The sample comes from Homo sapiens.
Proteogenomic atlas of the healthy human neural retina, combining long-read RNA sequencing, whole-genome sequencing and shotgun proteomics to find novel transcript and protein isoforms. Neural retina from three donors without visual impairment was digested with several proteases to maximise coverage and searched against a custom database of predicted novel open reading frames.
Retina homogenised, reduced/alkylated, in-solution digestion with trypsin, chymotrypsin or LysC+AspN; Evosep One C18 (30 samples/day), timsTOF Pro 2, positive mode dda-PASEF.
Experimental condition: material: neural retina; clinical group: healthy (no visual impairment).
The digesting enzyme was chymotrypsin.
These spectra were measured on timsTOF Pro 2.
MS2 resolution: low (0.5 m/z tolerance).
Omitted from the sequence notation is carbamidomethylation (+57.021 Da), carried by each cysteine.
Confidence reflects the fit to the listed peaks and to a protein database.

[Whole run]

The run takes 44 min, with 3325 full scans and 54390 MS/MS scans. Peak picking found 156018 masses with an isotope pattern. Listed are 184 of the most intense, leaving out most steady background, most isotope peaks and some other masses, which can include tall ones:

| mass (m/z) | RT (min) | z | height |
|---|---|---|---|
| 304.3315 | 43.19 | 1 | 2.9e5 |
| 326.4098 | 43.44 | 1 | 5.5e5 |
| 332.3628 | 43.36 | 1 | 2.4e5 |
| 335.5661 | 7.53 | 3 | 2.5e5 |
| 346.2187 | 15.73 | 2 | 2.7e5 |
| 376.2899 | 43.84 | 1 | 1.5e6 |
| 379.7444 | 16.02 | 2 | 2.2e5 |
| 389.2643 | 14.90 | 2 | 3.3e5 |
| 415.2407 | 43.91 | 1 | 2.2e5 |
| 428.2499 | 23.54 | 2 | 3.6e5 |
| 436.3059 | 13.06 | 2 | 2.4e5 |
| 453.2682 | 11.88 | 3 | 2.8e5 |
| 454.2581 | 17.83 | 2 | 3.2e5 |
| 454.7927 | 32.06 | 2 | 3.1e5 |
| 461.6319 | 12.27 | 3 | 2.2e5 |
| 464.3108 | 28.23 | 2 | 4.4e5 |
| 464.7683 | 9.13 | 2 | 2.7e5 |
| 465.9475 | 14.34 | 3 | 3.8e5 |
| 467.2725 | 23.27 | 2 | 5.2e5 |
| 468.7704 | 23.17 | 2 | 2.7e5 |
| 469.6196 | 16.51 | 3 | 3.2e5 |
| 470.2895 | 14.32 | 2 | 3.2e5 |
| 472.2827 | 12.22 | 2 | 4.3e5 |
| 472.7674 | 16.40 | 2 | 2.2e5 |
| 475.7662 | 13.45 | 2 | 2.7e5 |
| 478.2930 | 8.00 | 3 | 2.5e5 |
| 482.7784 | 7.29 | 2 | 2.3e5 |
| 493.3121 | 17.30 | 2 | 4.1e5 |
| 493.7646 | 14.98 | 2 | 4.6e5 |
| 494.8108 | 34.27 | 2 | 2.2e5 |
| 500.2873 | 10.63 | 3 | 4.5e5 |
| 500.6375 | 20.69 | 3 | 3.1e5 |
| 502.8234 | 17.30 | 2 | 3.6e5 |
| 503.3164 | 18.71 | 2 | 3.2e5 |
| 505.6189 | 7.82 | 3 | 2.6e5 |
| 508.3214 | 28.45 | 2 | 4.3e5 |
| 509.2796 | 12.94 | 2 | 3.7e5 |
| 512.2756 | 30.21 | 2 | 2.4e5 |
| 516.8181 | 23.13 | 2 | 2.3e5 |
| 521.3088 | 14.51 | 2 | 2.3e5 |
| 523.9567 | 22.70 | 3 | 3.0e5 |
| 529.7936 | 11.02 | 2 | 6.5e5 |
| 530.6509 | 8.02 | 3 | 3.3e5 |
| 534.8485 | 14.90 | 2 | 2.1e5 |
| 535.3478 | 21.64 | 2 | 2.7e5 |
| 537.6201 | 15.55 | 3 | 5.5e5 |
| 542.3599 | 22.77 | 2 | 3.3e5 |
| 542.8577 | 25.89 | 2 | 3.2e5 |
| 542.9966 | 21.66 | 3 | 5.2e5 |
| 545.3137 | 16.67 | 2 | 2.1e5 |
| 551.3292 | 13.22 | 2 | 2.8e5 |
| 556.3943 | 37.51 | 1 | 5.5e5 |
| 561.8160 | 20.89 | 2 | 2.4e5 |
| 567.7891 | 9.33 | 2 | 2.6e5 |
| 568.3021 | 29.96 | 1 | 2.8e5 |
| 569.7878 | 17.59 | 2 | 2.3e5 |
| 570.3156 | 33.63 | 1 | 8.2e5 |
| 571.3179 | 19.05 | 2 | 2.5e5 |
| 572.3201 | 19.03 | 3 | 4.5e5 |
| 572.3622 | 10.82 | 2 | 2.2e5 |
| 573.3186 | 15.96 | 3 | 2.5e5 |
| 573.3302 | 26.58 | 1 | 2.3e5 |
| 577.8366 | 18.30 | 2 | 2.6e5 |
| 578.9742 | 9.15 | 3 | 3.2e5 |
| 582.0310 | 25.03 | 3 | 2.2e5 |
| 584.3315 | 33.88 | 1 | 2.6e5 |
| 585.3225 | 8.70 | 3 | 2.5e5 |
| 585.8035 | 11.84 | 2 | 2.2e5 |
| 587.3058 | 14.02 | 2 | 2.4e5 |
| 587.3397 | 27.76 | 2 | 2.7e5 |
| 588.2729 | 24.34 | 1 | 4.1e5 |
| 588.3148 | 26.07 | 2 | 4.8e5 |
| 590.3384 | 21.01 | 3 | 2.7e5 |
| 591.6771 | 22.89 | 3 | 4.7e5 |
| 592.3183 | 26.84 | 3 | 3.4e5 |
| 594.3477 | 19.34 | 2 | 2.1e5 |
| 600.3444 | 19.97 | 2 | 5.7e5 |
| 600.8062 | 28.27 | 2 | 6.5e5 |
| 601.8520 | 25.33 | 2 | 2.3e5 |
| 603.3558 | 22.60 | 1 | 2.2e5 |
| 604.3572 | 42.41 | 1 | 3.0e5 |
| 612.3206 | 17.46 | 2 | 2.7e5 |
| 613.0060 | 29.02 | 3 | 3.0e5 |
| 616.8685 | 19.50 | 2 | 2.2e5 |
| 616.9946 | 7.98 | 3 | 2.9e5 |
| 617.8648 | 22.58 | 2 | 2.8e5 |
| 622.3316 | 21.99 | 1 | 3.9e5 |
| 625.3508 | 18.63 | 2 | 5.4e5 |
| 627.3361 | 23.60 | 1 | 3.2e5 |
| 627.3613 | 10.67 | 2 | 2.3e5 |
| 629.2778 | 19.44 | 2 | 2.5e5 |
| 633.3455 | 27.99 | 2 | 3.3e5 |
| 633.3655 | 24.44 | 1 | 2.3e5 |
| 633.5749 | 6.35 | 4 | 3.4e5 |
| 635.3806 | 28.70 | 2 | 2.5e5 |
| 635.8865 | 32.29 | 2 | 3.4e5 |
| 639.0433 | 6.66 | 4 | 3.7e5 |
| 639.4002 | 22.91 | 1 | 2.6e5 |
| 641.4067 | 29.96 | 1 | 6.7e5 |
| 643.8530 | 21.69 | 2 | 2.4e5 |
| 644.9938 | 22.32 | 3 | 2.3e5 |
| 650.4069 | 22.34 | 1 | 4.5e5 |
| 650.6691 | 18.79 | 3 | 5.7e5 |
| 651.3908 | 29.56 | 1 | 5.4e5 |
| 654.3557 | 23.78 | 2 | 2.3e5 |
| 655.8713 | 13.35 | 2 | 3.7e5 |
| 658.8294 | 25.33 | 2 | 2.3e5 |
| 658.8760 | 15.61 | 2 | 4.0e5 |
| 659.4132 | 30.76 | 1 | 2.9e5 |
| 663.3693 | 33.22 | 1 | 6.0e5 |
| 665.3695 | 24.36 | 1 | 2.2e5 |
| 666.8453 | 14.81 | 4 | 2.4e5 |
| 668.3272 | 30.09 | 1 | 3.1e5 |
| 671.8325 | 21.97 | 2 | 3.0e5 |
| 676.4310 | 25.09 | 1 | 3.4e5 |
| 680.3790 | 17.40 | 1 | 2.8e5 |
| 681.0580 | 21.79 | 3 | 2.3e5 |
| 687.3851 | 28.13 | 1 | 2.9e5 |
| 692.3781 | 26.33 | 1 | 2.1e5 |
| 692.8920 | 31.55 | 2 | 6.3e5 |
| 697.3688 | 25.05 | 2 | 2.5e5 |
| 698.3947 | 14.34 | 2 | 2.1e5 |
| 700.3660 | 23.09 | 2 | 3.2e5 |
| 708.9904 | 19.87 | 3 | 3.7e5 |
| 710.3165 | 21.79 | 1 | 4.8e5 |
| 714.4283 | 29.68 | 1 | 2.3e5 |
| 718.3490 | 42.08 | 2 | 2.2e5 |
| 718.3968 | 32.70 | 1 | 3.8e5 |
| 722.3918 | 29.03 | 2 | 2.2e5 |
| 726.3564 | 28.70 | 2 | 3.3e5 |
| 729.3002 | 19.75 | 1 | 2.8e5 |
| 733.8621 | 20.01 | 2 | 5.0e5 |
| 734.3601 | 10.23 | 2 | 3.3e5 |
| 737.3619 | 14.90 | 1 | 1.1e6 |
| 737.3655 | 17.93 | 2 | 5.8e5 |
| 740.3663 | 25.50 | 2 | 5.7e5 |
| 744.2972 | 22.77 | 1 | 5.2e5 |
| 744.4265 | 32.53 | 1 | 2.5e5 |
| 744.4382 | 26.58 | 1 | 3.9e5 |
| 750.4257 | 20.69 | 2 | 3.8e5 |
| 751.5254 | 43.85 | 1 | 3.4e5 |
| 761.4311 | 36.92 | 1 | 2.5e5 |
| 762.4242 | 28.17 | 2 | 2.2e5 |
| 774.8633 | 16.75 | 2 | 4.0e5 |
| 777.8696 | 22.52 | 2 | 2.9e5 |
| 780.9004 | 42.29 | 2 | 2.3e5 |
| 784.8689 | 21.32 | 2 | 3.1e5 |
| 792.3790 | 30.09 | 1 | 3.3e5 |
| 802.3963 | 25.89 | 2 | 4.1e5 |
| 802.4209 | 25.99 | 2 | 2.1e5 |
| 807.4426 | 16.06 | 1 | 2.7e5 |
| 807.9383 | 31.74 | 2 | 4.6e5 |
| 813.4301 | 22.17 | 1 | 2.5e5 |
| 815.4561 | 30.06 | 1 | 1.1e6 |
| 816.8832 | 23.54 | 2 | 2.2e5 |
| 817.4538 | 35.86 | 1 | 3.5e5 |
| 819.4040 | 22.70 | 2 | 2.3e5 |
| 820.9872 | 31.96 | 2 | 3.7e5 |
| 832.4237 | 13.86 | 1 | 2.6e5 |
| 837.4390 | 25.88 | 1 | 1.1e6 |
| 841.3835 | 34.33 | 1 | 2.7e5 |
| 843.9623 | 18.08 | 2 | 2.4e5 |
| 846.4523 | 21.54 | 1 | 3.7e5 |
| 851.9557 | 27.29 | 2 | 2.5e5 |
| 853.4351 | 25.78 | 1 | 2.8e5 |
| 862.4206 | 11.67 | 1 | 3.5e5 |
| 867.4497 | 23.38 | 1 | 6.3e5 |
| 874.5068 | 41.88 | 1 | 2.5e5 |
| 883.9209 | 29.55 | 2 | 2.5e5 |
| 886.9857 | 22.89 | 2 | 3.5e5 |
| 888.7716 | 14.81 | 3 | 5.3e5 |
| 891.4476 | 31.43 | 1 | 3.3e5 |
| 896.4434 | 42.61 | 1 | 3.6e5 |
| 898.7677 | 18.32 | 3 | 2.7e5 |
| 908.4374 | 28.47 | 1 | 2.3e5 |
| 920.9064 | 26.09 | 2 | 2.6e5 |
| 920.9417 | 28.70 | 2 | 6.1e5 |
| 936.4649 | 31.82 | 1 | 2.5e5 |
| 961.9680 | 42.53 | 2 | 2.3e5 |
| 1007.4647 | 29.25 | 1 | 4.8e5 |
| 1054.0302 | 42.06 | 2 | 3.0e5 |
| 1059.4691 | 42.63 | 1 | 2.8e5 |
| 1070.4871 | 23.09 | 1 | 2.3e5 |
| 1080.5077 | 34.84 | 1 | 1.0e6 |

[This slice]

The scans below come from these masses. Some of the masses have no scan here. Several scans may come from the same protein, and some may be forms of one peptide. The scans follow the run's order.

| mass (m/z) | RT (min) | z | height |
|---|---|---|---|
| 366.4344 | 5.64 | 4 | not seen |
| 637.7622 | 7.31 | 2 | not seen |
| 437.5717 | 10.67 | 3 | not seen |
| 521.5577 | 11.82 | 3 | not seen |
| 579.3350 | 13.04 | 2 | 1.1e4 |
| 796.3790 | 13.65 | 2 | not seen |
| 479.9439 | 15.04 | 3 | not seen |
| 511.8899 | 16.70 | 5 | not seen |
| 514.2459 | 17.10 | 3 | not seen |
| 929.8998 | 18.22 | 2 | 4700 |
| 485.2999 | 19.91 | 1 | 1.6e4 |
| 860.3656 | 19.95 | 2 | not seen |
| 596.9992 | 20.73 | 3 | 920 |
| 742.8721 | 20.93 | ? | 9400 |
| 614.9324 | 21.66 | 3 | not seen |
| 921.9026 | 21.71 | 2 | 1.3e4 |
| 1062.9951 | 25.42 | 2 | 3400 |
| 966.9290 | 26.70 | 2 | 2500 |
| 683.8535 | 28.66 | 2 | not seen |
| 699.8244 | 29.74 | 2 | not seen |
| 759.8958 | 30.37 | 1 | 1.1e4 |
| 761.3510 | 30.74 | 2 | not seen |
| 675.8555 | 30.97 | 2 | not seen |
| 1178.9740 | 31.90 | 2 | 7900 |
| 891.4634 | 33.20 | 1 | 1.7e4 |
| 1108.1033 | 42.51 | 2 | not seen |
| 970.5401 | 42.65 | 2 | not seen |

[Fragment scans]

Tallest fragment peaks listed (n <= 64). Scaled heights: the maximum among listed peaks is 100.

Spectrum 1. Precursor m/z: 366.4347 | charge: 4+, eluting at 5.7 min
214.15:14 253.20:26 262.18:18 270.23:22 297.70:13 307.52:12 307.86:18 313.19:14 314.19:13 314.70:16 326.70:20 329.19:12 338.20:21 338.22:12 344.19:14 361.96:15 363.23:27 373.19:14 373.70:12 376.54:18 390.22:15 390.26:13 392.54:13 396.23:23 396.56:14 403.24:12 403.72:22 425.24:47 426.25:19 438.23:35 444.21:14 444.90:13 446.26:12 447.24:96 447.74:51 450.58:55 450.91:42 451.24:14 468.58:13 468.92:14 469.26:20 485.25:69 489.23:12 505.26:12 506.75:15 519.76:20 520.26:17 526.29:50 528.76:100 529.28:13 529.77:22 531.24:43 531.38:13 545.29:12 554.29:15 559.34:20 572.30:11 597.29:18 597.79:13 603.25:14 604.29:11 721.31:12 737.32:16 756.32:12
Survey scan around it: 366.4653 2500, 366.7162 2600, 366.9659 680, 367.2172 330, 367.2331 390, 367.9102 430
First choice: IRHSGRDDTSRY, probability 99%
Protein: U1 small nuclear ribonucleoprotein 70 kDa (SNRNP70, P08621)
Labelled peaks: 338.20 y2 | 425.24 y3 | 526.29 y4 | 756.32 y6 | 485.25 y8++ | 528.76 y9++ | 597.29 y10++ | 450.58 y11+++ | 270.23 b2 | 469.26 b8++ | 519.76 b9++ or y9-H2O++ | 426.25 y3 iso1

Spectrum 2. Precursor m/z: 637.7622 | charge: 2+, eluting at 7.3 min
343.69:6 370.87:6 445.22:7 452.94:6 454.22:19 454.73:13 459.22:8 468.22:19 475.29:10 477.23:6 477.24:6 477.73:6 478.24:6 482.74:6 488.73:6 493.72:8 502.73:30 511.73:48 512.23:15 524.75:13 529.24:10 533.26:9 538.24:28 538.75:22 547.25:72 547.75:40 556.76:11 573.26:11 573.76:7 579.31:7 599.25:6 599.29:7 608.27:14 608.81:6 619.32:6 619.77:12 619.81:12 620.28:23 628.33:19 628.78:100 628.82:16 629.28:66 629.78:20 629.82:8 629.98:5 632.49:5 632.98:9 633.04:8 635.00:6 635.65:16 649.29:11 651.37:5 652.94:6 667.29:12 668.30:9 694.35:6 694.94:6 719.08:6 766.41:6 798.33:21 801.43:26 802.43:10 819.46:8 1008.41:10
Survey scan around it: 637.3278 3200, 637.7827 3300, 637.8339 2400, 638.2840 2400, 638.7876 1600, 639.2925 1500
First choice: EHERDMHSAY, probability 99%
Protein: U1 small nuclear ribonucleoprotein 70 kDa (SNRNP70, P08621)
Labelled peaks: 477.24 y4 | 608.27 y5 | 1008.41 y8 | 573.26 y9++ | 667.29 b5 | 798.33 b6 | 511.73 b8++ | 547.25 b9++ | 649.29 b5-H2O | 628.78 p-H2O++

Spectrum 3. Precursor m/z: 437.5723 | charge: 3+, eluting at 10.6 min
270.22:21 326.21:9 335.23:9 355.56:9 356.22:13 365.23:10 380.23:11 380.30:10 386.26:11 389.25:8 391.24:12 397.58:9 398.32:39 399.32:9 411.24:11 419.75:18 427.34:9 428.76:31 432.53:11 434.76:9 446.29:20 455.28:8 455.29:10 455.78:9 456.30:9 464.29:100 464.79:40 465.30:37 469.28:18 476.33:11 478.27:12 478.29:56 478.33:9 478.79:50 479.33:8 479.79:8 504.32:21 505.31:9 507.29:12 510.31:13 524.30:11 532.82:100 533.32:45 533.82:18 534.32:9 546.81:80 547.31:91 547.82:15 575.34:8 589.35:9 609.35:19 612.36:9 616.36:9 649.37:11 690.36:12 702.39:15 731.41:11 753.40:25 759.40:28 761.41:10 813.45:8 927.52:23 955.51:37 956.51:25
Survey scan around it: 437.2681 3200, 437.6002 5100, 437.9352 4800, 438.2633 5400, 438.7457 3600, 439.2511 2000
First choice: RLKCGSGPVHIS, probability 99%
Protein: Nucleophosmin (NPM1, P06748)
Labelled peaks: 356.22 y3 | 455.29 y4 | 609.35 y6 | 753.40 y8 | 270.22 b2 | 398.32 b3 | 702.39 b6 | 759.40 b7 | 428.76 b8++ | 955.51 b9 | 478.29 b9++ | 546.81 b10++ | 380.23 b7++ or b3-H2O | 399.32 b3 iso1 | 956.51 b9 iso1

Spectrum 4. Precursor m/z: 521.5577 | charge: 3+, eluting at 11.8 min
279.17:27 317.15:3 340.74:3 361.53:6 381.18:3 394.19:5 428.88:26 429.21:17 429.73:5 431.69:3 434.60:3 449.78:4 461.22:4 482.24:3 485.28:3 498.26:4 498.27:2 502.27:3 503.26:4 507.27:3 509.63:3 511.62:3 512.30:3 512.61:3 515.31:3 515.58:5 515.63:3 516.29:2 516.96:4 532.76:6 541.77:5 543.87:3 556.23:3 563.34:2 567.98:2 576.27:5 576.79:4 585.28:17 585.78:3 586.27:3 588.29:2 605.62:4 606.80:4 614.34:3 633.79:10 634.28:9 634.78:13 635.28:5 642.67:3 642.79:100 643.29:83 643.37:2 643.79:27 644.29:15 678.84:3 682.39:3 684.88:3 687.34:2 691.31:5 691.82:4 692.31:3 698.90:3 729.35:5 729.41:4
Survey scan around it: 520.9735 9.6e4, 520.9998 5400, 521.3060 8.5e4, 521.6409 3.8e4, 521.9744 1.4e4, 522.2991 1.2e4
First choice: RRDWDEHSSDPY, probability 99%
Protein: Serrate RNA effector molecule homolog (SRRT, Q9BXP5)
Labelled peaks: 279.17 y2 | 394.19 y3 | 614.34 b4 | 729.35 b5 | 585.28 b9++ | 642.79 b10++ | 428.88 b10+++ | 633.79 b10-H2O++

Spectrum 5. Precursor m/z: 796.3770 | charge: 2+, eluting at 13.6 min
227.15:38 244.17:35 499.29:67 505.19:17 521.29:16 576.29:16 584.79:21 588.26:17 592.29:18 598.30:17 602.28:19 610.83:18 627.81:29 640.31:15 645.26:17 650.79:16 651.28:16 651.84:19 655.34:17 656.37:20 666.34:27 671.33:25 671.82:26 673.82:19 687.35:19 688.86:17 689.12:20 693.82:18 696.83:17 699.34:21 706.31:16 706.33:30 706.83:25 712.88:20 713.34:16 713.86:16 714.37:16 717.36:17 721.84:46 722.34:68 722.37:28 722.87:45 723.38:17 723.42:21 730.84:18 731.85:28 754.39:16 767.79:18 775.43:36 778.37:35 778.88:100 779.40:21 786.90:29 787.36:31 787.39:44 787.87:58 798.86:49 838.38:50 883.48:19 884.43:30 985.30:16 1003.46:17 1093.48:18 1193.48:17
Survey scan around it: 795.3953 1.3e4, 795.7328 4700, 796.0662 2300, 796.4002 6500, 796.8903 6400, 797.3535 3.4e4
First choice: SRPGTPSAEGGSTSSTL, probability 50%
Protein: General transcription factor IIF subunit 1 (GTF2F1, P35269), if the peptide is right
Labelled peaks: 838.38 y9 | 1093.48 y12 | 244.17 b2 | 499.29 b5 | 754.39 b8 | 883.48 b9 | 227.15 b2-NH3 | 666.34 b7-NH3 | 655.34 a7 | 787.87 p-H2O++

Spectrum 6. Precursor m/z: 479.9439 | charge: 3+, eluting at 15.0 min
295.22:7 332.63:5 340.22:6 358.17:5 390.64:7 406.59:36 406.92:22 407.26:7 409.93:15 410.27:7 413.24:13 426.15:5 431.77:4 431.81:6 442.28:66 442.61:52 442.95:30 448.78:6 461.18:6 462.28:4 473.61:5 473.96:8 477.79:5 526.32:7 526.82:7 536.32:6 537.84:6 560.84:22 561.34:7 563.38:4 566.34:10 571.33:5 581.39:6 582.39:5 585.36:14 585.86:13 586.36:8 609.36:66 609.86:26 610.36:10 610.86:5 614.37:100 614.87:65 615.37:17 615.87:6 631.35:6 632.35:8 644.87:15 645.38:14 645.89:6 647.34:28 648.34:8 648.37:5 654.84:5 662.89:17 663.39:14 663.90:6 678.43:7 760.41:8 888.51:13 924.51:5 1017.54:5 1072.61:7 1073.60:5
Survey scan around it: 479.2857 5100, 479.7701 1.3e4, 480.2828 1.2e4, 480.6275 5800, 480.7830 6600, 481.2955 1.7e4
First choice: LPPLEKLPHEKH, probability 99%
Protein: U1 small nuclear ribonucleoprotein 70 kDa (SNRNP70, P08621)
Labelled peaks: 413.24 y3 | 647.34 y5 | 760.41 y6 | 1017.54 y8 | 614.37 y10++ | 409.93 y10+++ | 662.89 y11++ | 442.28 y11+++ | 678.43 b6 | 888.51 y7 or b8 | 473.96 p-H2O+++ | 648.34 y5 iso1

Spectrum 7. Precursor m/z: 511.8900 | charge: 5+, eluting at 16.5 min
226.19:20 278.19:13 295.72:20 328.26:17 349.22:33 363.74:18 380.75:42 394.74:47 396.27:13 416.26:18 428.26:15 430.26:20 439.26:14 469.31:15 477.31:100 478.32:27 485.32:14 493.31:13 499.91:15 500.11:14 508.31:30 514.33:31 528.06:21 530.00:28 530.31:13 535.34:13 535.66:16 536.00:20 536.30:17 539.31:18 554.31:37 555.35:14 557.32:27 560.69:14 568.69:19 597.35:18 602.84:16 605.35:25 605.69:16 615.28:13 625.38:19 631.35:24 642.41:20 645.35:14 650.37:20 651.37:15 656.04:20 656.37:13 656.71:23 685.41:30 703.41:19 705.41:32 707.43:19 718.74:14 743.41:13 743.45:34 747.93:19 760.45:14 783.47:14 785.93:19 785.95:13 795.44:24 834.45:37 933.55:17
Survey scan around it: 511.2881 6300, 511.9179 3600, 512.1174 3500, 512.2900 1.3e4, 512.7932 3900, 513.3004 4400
First choice: KKQEKTPKTPKGPSSVEDIKAKM, probability 99%
Protein: Nucleophosmin (NPM1, P06748)
Labelled peaks: 278.19 y2 | 349.22 y3 | 477.31 y4 | 295.72 y5++ | 705.41 y6 | 834.45 y7 | 933.55 y8 | 554.31 y10++ | 602.84 y11++ | 631.35 y12++ | 514.33 b4 | 642.41 b5 | 743.45 b6 | 535.34 b9++ | 625.38 b5-NH3 | 508.31 p-H2O^5 | 478.32 y4 iso1

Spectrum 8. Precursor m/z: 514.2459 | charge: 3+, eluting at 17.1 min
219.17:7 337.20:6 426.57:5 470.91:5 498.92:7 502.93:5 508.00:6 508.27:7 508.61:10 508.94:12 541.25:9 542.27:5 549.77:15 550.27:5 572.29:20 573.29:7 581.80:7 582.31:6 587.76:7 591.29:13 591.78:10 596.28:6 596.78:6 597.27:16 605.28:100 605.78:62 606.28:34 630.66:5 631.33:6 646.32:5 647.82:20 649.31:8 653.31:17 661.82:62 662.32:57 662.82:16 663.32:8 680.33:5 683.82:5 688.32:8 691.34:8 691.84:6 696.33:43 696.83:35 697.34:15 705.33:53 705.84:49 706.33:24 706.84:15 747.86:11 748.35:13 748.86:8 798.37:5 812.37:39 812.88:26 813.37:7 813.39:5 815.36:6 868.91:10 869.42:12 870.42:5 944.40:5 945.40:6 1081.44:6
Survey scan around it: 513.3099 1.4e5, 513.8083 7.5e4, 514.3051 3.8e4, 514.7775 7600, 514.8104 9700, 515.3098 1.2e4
First choice: KVDNDENEHQLSL, probability 99%
Protein: Nucleophosmin (NPM1, P06748)
Labelled peaks: 219.17 y2 | 597.27 y5 | 572.29 b5 | 815.36 b7 | 944.40 b8 | 1081.44 b9 | 541.25 b9++ | 605.28 b10++ | 661.82 b11++ | 705.33 b12++ | 798.37 b7-NH3 | 696.33 b12-H2O++ | 508.61 p-H2O+++ | 573.29 b5 iso1

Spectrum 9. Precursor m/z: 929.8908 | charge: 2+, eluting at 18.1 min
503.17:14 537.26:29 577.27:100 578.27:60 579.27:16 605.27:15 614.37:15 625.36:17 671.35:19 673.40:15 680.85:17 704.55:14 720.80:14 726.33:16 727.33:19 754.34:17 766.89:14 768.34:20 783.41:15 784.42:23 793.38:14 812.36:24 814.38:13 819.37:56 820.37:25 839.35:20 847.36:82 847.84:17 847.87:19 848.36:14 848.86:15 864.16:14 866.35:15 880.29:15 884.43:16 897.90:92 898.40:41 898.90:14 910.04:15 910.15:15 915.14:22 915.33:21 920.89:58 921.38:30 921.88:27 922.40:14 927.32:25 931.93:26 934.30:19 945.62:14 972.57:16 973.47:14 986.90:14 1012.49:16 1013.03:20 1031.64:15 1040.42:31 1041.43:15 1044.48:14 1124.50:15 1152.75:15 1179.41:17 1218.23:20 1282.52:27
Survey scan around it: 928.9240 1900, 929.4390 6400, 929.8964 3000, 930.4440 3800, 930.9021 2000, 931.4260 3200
First choice: KM(+15.99)WDPHNDPNAQGDAF, probability 90%
Protein: U1 small nuclear ribonucleoprotein 70 kDa (SNRNP70, P08621)
Labelled peaks: 537.26 y5 | 819.37 y8 | 934.30 y9 | 1282.52 y12 | 577.27 b4 | 1040.42 b8 | 847.36 b15++ | 793.38 b6-H2O | 783.41 a6 | 920.89 p-H2O++ | 820.37 y8 iso1 | 1041.43 b8 iso1

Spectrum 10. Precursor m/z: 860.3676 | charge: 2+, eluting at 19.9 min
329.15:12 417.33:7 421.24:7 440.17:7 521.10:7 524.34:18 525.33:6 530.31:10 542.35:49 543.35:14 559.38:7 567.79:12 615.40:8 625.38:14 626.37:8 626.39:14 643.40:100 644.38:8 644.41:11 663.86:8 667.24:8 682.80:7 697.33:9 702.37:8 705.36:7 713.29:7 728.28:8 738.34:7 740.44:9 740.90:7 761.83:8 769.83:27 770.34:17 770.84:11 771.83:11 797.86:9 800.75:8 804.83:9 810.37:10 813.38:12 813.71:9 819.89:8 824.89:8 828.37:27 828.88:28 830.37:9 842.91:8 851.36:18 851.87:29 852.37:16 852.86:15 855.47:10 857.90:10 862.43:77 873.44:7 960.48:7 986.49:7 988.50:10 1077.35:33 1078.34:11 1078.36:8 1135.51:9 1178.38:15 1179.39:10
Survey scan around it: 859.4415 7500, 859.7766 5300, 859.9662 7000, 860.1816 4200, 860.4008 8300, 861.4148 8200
First choice: IKNSVTPDMM(+15.99)EEM(+15.99)Y, probability 85% / IKNSVTPDM(+15.99)MEEM(+15.99)Y, probability 10%
Positional isomers that this scan does not fully resolve.
Protein: Large ribosomal subunit protein uL18 (RPL5, P46777)
Labelled peaks (top candidate): 329.15 y2 | 1077.35 y8 | 1178.38 y9 | 542.35 b5 | 643.40 b6 | 740.44 b7 | 855.47 b8 | 986.49 b9 | 440.17 y3-H2O | 524.34 b5-H2O | 625.38 b6-H2O | 615.40 a6 | 851.36 p-H2O++ | 543.35 b5 iso1 | 644.38 b6 iso1 | 1078.34 y8 iso1 | 1179.39 y9 iso1

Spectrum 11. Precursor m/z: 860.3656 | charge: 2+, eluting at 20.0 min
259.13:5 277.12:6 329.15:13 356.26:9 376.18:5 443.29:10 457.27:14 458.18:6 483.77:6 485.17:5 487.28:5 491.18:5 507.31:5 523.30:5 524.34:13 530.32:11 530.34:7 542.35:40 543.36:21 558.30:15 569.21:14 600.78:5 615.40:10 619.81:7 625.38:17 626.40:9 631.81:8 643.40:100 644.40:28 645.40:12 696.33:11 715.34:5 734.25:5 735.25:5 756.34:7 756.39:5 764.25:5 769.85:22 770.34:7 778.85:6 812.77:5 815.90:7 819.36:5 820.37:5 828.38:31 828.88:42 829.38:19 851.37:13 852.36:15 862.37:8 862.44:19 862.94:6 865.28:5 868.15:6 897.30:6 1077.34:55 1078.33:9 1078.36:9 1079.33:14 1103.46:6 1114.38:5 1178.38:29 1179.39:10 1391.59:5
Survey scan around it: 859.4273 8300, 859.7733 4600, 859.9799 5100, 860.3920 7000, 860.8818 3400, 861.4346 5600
The same precursor as scan 10 and at about the same time. Shared peaks include scan 10's b5, b6, y2, y8 and y9.
First choice: IKNSVTPDMM(+15.99)EEM(+15.99)Y, probability 80% / IKNSVTPDM(+15.99)MEEM(+15.99)Y, probability 15%
Positional isomers that this scan does not fully resolve.
Protein: Large ribosomal subunit protein uL18 (RPL5, P46777)
Labelled peaks (top candidate): 329.15 y2 | 458.18 y3 | 734.25 y5 | 865.28 y6 | 1077.34 y8 | 1178.38 y9 | 356.26 b3 | 443.29 b4 | 542.35 b5 | 643.40 b6 | 631.81 b11++ | 1391.59 b12 | 696.33 b12++ | 769.85 b13++ | 569.21 y4-H2O | 524.34 b5-H2O | 625.38 b6-H2O | 615.40 a6 | 851.37 p-H2O++ | 644.40 b6 iso1 | 1078.33 y8 iso1 | 1179.39 y9 iso1

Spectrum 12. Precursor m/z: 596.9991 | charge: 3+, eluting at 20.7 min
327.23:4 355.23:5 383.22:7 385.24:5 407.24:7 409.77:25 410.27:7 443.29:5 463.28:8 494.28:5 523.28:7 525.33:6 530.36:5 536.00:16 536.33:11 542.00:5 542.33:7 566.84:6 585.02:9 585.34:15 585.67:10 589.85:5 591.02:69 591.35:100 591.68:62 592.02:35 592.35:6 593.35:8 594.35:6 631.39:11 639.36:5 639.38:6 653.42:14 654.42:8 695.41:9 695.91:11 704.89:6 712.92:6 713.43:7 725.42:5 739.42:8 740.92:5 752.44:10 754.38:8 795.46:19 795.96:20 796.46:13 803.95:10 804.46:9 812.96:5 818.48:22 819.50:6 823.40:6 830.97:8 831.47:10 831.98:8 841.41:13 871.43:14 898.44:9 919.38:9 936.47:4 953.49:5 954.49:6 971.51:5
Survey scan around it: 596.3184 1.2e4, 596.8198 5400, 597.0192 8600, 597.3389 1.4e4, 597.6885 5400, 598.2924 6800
First choice: QASIEKGGSLPKVEAKF, probability 99%
Protein: Nucleophosmin (NPM1, P06748)
Labelled peaks: 494.28 y4 | 593.35 y5 | 818.48 y7 | 409.77 y7++ | 566.84 y11++ | 695.41 y13++ | 795.46 y15++ | 830.97 y16++ | 971.51 b10 | 712.92 b14++ | 383.22 b4-NH3 | 591.35 p-H2O+++ | 819.50 y7 iso1

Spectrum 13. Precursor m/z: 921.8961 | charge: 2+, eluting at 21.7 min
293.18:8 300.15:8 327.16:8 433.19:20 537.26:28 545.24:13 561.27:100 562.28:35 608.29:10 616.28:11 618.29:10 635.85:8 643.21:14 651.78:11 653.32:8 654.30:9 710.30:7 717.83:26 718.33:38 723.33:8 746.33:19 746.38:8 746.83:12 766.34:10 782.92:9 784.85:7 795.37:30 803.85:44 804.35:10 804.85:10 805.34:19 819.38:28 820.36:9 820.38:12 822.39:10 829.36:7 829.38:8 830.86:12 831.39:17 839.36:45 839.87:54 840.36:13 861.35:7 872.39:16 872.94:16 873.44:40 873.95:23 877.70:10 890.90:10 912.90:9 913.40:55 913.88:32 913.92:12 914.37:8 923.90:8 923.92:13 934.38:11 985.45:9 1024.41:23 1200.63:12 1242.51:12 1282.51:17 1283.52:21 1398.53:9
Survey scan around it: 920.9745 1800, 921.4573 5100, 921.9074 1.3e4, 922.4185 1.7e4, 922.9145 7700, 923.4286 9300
Compared with scan 9, this peptide measures about 15.99 Da lighter. The peaks in common include that scan's y5, y8, y9 and y12. Moved by the same mass, divided by the ion's charge: scan 9's b4 to 561.27, b8 to 1024.41, b15++ to 839.36.
First choice: KMWDPHNDPNAQGDAF, probability 99%
Protein: U1 small nuclear ribonucleoprotein 70 kDa (SNRNP70, P08621)
Labelled peaks: 537.26 y5 | 608.29 y6 | 819.38 y8 | 934.38 y9 | 1282.51 y12 | 561.27 b4 | 795.37 b6 | 1024.41 b8 | 618.29 b10++ | 717.83 b12++ | 746.33 b13++ | 803.85 b14++ | 839.36 b15++ | 912.90 p-H2O++ | 913.88 p-NH3++ | 562.28 b4 iso1 | 820.36 y8 iso1

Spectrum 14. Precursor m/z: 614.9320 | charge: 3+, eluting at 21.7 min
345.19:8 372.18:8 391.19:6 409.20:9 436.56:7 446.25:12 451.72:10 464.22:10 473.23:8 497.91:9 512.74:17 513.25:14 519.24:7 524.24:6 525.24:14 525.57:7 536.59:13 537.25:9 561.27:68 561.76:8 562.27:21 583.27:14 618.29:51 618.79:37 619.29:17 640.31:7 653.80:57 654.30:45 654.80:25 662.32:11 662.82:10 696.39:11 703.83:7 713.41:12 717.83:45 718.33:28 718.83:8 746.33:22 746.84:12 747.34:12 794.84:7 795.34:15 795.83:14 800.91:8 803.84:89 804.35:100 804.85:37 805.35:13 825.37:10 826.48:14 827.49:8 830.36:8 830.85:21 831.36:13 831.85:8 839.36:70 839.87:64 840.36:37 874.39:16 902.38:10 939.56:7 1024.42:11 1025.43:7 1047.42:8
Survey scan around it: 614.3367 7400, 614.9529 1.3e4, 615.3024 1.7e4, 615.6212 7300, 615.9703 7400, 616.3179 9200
Same neutral mass as scan 13, at another charge and at about the same time. Recurring here: that scan's b6, b8, b10++, b12++, b13++, b14++, b15++ and y5.
First choice: KMWDPHNDPNAQGDAF, probability 99%
Protein: U1 small nuclear ribonucleoprotein 70 kDa (SNRNP70, P08621)
Labelled peaks: 409.20 y4 | 537.25 y5 | 446.25 b3 | 795.34 b6 | 1024.42 b8 | 512.74 b8++ | 618.29 b10++ | 653.80 b11++ | 717.83 b12++ | 746.33 b13++ | 803.84 b14++ | 839.36 b15++ | 391.19 y4-H2O | 519.24 y5-H2O | 640.31 b5-H2O | 794.84 b14-H2O++ | 830.36 b15-H2O++ | 561.27 b4 or b9++ | 1025.43 b8 iso1

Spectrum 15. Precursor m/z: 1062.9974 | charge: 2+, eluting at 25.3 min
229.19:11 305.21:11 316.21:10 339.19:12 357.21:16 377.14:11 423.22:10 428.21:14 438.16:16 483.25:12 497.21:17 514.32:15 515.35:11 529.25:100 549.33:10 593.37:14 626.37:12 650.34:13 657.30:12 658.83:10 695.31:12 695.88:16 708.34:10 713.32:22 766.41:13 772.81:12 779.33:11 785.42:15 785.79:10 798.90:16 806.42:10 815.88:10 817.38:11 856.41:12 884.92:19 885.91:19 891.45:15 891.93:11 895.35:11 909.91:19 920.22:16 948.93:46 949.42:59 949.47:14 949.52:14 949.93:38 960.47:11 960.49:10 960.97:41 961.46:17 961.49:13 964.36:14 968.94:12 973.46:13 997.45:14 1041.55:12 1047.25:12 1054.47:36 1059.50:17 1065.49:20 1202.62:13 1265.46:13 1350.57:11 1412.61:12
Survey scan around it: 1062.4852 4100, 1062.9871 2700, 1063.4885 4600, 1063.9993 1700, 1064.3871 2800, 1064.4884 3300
First choice: GGLEGDPSPEEDEGIQKASPL, probability 99%
Protein: Protein canopy homolog 3 (CNPY3, Q9BT09)
Labelled peaks: 229.19 y2 | 316.21 y3 | 1412.61 y13 | 798.90 y15++ | 856.41 y16++ | 884.92 y17++ | 949.42 y18++ | 357.21 b4 | 529.25 b6 | 626.37 b7 | 713.32 b8 | 948.93 b19++ | 339.19 b4-H2O | 695.31 b8-H2O | 1054.47 p-H2O++

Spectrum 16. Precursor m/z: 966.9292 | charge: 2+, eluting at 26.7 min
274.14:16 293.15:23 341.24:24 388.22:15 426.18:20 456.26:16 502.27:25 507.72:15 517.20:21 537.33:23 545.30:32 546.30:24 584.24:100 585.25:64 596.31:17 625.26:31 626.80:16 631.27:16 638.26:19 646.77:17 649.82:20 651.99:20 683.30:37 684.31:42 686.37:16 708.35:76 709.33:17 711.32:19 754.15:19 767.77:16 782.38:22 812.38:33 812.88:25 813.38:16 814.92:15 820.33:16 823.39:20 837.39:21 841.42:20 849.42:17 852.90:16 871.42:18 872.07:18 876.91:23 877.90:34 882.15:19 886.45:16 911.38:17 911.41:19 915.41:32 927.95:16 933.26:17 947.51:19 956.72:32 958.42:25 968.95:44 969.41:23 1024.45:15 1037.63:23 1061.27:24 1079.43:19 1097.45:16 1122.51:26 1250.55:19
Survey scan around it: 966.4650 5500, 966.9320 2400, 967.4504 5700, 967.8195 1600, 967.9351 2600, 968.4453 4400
First choice: GMDKIYEGQVEVTGDEY, probability 99%
Protein: Large ribosomal subunit protein uL18 (RPL5, P46777)
Labelled peaks: 426.18 y3 | 584.24 y5 | 683.30 y6 | 812.38 y7 | 911.41 y8 | 545.30 b5 | 708.35 b6 | 837.39 b7 | 1250.55 b11 | 293.15 y2-H2O | 1079.43 y10-NH3 | 820.33 b7-NH3 | 517.20 a5 | 709.33 b6 iso1

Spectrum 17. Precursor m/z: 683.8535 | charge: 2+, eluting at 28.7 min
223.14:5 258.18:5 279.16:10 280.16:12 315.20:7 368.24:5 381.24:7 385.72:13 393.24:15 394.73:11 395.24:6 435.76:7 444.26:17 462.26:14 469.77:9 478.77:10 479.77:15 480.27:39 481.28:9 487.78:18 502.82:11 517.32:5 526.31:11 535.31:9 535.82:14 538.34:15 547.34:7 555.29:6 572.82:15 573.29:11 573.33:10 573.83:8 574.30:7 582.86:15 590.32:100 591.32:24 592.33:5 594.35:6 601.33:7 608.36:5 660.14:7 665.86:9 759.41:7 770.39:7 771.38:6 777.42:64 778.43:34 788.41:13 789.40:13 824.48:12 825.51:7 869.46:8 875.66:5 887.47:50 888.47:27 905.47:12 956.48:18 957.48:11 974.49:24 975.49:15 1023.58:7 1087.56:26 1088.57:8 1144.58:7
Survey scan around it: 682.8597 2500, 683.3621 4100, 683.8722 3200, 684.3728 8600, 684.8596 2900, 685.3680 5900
First choice: KM(+15.99)SVQPTVSLGGF, probability 99%
Protein: Nucleophosmin (NPM1, P06748)
Labelled peaks: 223.14 y2 | 280.16 y3 | 393.24 y4 | 480.27 y5 | 777.42 y8 | 905.47 y9 | 462.26 b4 | 590.32 b5 | 788.41 b7 | 394.73 b7++ | 887.47 b8 | 974.49 b9 | 487.78 b9++ | 1087.56 b10 | 1144.58 b11 | 572.82 b11++ | 601.33 b12++ | 759.41 y8-H2O | 258.18 b2-H2O | 444.26 b4-H2O | 573.29 b5-NH3 | 770.39 b7-H2O | 869.46 b8-H2O | 956.48 b9-H2O | 481.28 y5 iso1 | 591.32 b5 iso1 | 778.43 y8 iso1 | 975.49 b9 iso1 | 1088.57 b10 iso1

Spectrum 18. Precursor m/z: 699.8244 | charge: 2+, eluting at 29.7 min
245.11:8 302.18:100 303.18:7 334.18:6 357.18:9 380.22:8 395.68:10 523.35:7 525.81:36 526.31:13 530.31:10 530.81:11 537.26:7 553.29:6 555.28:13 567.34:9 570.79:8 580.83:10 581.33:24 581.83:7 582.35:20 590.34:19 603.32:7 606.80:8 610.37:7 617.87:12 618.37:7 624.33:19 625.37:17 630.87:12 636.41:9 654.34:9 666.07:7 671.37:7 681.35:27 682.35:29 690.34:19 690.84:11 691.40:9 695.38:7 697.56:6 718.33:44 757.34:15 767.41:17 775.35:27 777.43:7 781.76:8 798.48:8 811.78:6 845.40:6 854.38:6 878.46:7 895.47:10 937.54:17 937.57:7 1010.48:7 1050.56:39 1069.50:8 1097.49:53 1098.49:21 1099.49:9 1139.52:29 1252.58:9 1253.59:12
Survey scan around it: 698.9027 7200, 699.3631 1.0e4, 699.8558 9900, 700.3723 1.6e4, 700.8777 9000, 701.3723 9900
First choice: AGGGGGPTYGPPQPW, probability 90%
Protein: Serrate RNA effector molecule homolog (SRRT, Q9BXP5)
Labelled peaks: 302.18 y2 | 624.33 y5 | 681.35 y6 | 1099.49 y10 | 357.18 b6 | 555.28 b8 | 718.33 b9 | 775.35 b10 | 1097.49 b13 | 1139.52 y11-NH3 | 1252.58 y13-H2O | 1253.59 y13-NH3 | 537.26 b8-H2O | 757.34 b10-H2O | 854.38 b11-H2O | 1069.50 a13 | 690.84 p-H2O++ | 1098.49 b13 iso1

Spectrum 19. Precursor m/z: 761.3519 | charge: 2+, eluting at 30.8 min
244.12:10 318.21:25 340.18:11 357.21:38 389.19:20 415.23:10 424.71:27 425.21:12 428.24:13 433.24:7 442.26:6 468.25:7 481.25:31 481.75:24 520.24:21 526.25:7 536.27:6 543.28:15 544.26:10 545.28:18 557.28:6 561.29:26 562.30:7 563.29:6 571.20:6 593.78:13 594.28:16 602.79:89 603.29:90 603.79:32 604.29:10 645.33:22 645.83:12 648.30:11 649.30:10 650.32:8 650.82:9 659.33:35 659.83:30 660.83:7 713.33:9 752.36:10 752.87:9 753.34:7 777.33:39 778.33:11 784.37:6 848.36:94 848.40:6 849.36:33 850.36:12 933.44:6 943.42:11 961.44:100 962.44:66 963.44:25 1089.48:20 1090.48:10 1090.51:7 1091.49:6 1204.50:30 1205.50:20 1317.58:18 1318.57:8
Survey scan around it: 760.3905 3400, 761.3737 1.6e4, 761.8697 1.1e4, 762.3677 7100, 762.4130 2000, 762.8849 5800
First choice: RM(+15.99)TDQEAIQDLW, probability 99%
Protein: Nucleophosmin (NPM1, P06748)
Labelled peaks: 318.21 y2 | 433.24 y3 | 561.29 y4 | 520.24 b4 | 648.30 b5 | 777.33 b6 | 389.19 b6++ | 848.36 b7 | 424.71 b7++ | 961.44 b8 | 481.25 b8++ | 1089.48 b9 | 545.28 b9++ | 1204.50 b10 | 602.79 b10++ | 1317.58 b11 | 659.33 b11++ | 415.23 y3-H2O | 543.28 y4-H2O | 943.42 b8-H2O | 933.44 a8 | 752.36 p-H2O++ | 562.30 y4 iso1 | 778.33 b6 iso1 | 962.44 b8 iso1 | 1090.48 b9 iso1 | 1205.50 b10 iso1 | 1318.57 b11 iso1

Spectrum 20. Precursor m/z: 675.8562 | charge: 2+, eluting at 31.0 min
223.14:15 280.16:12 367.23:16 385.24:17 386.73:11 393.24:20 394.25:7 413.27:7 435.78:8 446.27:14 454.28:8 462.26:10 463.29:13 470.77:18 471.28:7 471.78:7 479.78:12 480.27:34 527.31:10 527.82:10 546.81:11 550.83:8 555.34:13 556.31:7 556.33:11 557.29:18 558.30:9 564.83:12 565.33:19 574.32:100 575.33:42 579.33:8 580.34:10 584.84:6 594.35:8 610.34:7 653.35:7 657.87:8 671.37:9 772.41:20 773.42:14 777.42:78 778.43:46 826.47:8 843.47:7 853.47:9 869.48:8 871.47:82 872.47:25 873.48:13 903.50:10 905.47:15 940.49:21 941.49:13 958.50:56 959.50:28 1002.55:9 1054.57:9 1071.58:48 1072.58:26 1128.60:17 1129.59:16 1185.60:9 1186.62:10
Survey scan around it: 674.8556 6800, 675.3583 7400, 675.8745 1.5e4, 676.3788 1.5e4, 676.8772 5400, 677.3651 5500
Compared with scan 17, this peptide measures about 15.99 Da lighter. The peaks in common include that scan's y2, y3, y4, y5, y8 and y9. Shifted by that mass, divided by the ion's charge: scan 17's b4 to 446.27, b5 to 574.32, b7 to 772.41, b7++ to 386.73, b8 to 871.47.
First choice: KMSVQPTVSLGGF, probability 99%
Protein: Nucleophosmin (NPM1, P06748)
Labelled peaks: 223.14 y2 | 280.16 y3 | 393.24 y4 | 480.27 y5 | 579.33 y6 | 777.42 y8 | 905.47 y9 | 446.27 b4 | 574.32 b5 | 671.37 b6 | 772.41 b7 | 386.73 b7++ | 871.47 b8 | 958.50 b9 | 479.78 b9++ | 1071.58 b10 | 1128.60 b11 | 564.83 b11++ | 1185.60 b12 | 462.26 y5-H2O | 557.29 b5-NH3 | 653.35 b6-H2O | 853.47 b8-H2O | 940.49 b9-H2O | 1054.57 b10-NH3 | 843.47 a8 | 394.25 y4 iso1 | 575.33 b5 iso1 | 778.43 y8 iso1 | 872.47 b8 iso1 | 959.50 b9 iso1 | 1072.58 b10 iso1 | 1129.59 b11 iso1

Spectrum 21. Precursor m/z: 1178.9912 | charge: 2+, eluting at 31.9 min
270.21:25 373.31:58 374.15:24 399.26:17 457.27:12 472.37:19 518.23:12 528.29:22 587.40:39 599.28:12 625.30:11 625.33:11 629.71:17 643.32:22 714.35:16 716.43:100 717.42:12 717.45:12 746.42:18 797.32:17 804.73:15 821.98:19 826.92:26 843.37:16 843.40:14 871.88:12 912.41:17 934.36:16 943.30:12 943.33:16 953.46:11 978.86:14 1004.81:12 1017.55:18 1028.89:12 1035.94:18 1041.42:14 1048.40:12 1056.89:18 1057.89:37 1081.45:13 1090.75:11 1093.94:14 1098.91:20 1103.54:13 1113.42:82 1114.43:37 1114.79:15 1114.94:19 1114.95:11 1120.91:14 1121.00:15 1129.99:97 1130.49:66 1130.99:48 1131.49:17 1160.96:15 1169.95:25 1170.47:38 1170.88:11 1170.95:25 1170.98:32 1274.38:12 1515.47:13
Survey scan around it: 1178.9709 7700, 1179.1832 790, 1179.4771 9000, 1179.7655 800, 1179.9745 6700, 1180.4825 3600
First choice: VAVEEDAES(+79.97)EDEEEEDVKLL, probability 95%
Protein: Nucleophosmin (NPM1, P06748)
Labelled peaks: 373.31 y3 | 472.37 y4 | 587.40 y5 | 716.43 y6 | 1103.54 y9 | 1093.94 y18++ | 270.21 b3 | 399.26 b4 | 528.29 b5 | 643.32 b6 | 714.35 b7 | 843.37 b8 | 1056.89 b18++ | 1113.42 b19++ | 625.30 b6-H2O | 912.41 b9-H3PO4 | 1041.42 b10-H3PO4 | 1129.99 p-H3PO4++ | 1170.47 p-H2O++ | 717.42 y6 iso1

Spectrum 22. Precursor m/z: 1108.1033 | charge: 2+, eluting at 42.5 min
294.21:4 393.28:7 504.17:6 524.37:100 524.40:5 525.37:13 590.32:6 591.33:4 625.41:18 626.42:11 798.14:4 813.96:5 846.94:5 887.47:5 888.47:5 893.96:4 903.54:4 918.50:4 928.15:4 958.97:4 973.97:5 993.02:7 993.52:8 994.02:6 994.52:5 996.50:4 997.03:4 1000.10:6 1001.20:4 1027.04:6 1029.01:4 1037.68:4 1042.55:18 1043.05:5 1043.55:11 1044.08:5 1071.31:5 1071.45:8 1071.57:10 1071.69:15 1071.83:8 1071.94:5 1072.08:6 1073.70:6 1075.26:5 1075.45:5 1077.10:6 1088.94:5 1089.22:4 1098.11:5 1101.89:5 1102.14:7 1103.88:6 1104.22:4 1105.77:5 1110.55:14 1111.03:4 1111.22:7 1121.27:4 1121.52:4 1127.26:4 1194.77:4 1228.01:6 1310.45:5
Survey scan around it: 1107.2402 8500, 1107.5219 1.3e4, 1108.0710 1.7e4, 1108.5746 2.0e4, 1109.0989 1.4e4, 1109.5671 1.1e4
Against scan 17, this peptide measures about 848.50 Da heavier. Recurring here: scan 17's b5 and b8. Shifted by that mass: that scan's y2 to 1071.69 (y10 here).
First choice: KM(+15.99)SVQPTVSLGGFEITPPVVL, probability 90%
Protein: Nucleophosmin (NPM1, P06748)
Labelled peaks: 524.37 y5 | 625.41 y6 | 1071.69 y10 | 590.32 b5 | 887.47 b8 | 1042.55 b20++ | 996.50 y9-H2O | 1110.55 y11-H2O

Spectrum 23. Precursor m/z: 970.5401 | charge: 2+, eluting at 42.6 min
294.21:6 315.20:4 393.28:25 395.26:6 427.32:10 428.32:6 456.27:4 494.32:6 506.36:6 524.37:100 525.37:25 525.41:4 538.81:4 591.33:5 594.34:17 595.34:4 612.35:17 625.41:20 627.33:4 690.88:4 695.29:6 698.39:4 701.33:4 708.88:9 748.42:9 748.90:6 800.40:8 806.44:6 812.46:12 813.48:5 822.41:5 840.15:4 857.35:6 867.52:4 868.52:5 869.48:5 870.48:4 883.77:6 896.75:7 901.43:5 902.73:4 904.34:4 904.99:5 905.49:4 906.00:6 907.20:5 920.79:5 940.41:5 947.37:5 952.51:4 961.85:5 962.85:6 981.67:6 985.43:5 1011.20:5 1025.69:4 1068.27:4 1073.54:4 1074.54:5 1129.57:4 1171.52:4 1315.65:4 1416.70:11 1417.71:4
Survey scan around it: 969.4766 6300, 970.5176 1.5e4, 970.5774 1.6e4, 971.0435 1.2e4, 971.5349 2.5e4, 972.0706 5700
Compared with scan 22, the neutral mass is about 275.13 Da lighter. The peaks in common include that scan's y5 and y6. Moved by the same mass: scan 22's b5 to 315.20 (b3 here), b8 to 612.35 (b6 here).
First choice: SVQPTVSLGGFEITPPVVL, probability 90%
Protein: Nucleophosmin (NPM1, P06748)
Labelled peaks: 427.32 y4 | 524.37 y5 | 625.41 y6 | 867.52 y8 | 315.20 b3 | 612.35 b6 | 812.46 b8 | 869.48 b9 | 1073.54 b11 | 1315.65 b13 | 1416.70 b14 | 506.36 y5-H2O | 395.26 b4-NH3 | 594.34 b6-H2O | 525.37 y5 iso1 | 813.48 b8 iso1 | 1417.71 b14 iso1

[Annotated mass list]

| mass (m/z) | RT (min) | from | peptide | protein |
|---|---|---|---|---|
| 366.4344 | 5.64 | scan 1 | IRHSGRDDTSRY | SNRNP70 |
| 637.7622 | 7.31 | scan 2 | EHERDMHSAY | SNRNP70 |
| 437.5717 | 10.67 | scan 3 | RLKCGSGPVHIS | NPM1 |
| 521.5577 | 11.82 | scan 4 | RRDWDEHSSDPY | SRRT |
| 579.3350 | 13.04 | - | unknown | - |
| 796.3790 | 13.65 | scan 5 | SRPGTPSAEGGSTSSTL (only a guess) | GTF2F1, if the peptide is right |
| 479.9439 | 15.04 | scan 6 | LPPLEKLPHEKH | SNRNP70 |
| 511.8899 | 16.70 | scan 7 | KKQEKTPKTPKGPSSVEDIKAKM | NPM1 |
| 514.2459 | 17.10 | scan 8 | KVDNDENEHQLSL | NPM1 |
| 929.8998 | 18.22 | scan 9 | KM(+15.99)WDPHNDPNAQGDAF | SNRNP70 |
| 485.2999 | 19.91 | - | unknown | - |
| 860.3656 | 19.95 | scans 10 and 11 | IKNSVTPDMM(+15.99)EEM(+15.99)Y (site uncertain) | RPL5 |
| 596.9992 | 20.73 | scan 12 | QASIEKGGSLPKVEAKF | NPM1 |
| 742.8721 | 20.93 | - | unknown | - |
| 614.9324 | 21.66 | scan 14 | KMWDPHNDPNAQGDAF | SNRNP70 |
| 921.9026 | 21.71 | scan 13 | KMWDPHNDPNAQGDAF | SNRNP70 |
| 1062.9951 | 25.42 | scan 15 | GGLEGDPSPEEDEGIQKASPL | CNPY3 |
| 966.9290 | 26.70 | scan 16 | GMDKIYEGQVEVTGDEY | RPL5 |
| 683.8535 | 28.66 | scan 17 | KM(+15.99)SVQPTVSLGGF | NPM1 |
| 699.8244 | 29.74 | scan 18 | AGGGGGPTYGPPQPW | SRRT |
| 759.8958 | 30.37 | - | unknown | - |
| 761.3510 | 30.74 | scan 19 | RM(+15.99)TDQEAIQDLW | NPM1 |
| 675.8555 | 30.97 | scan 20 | KMSVQPTVSLGGF | NPM1 |
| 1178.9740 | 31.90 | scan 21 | VAVEEDAES(+79.97)EDEEEEDVKLL | NPM1 |
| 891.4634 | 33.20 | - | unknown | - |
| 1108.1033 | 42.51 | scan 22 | KM(+15.99)SVQPTVSLGGFEITPPVVL | NPM1 |
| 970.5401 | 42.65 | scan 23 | SVQPTVSLGGFEITPPVVL | NPM1 |

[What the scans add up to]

- Scans 1, 2, 6, 9, 13 and 14: 4 peptides of U1 small nuclear ribonucleoprotein 70 kDa (SNRNP70, P08621). These scans cover residues 22-33, 87-102, 152-161 and 208-219 of its 437 residues.
- Scans 3, 7, 8, 12, 17, 19, 20, 21, 22 and 23: 9 peptides of Nucleophosmin (NPM1, P06748). These scans cover residues 32-44, 80-112, 117-136, 229-268 and 277-288 of its 294 residues.
- Scans 4 and 18: 2 peptides of Serrate RNA effector molecule homolog (SRRT, Q9BXP5). These scans cover residues 81-92 and 101-115 of its 876 residues.
- Scans 10, 11 and 16: 2 peptides of Large ribosomal subunit protein uL18 (RPL5, P46777). These scans cover residues 114-130 and 227-240 of its 297 residues.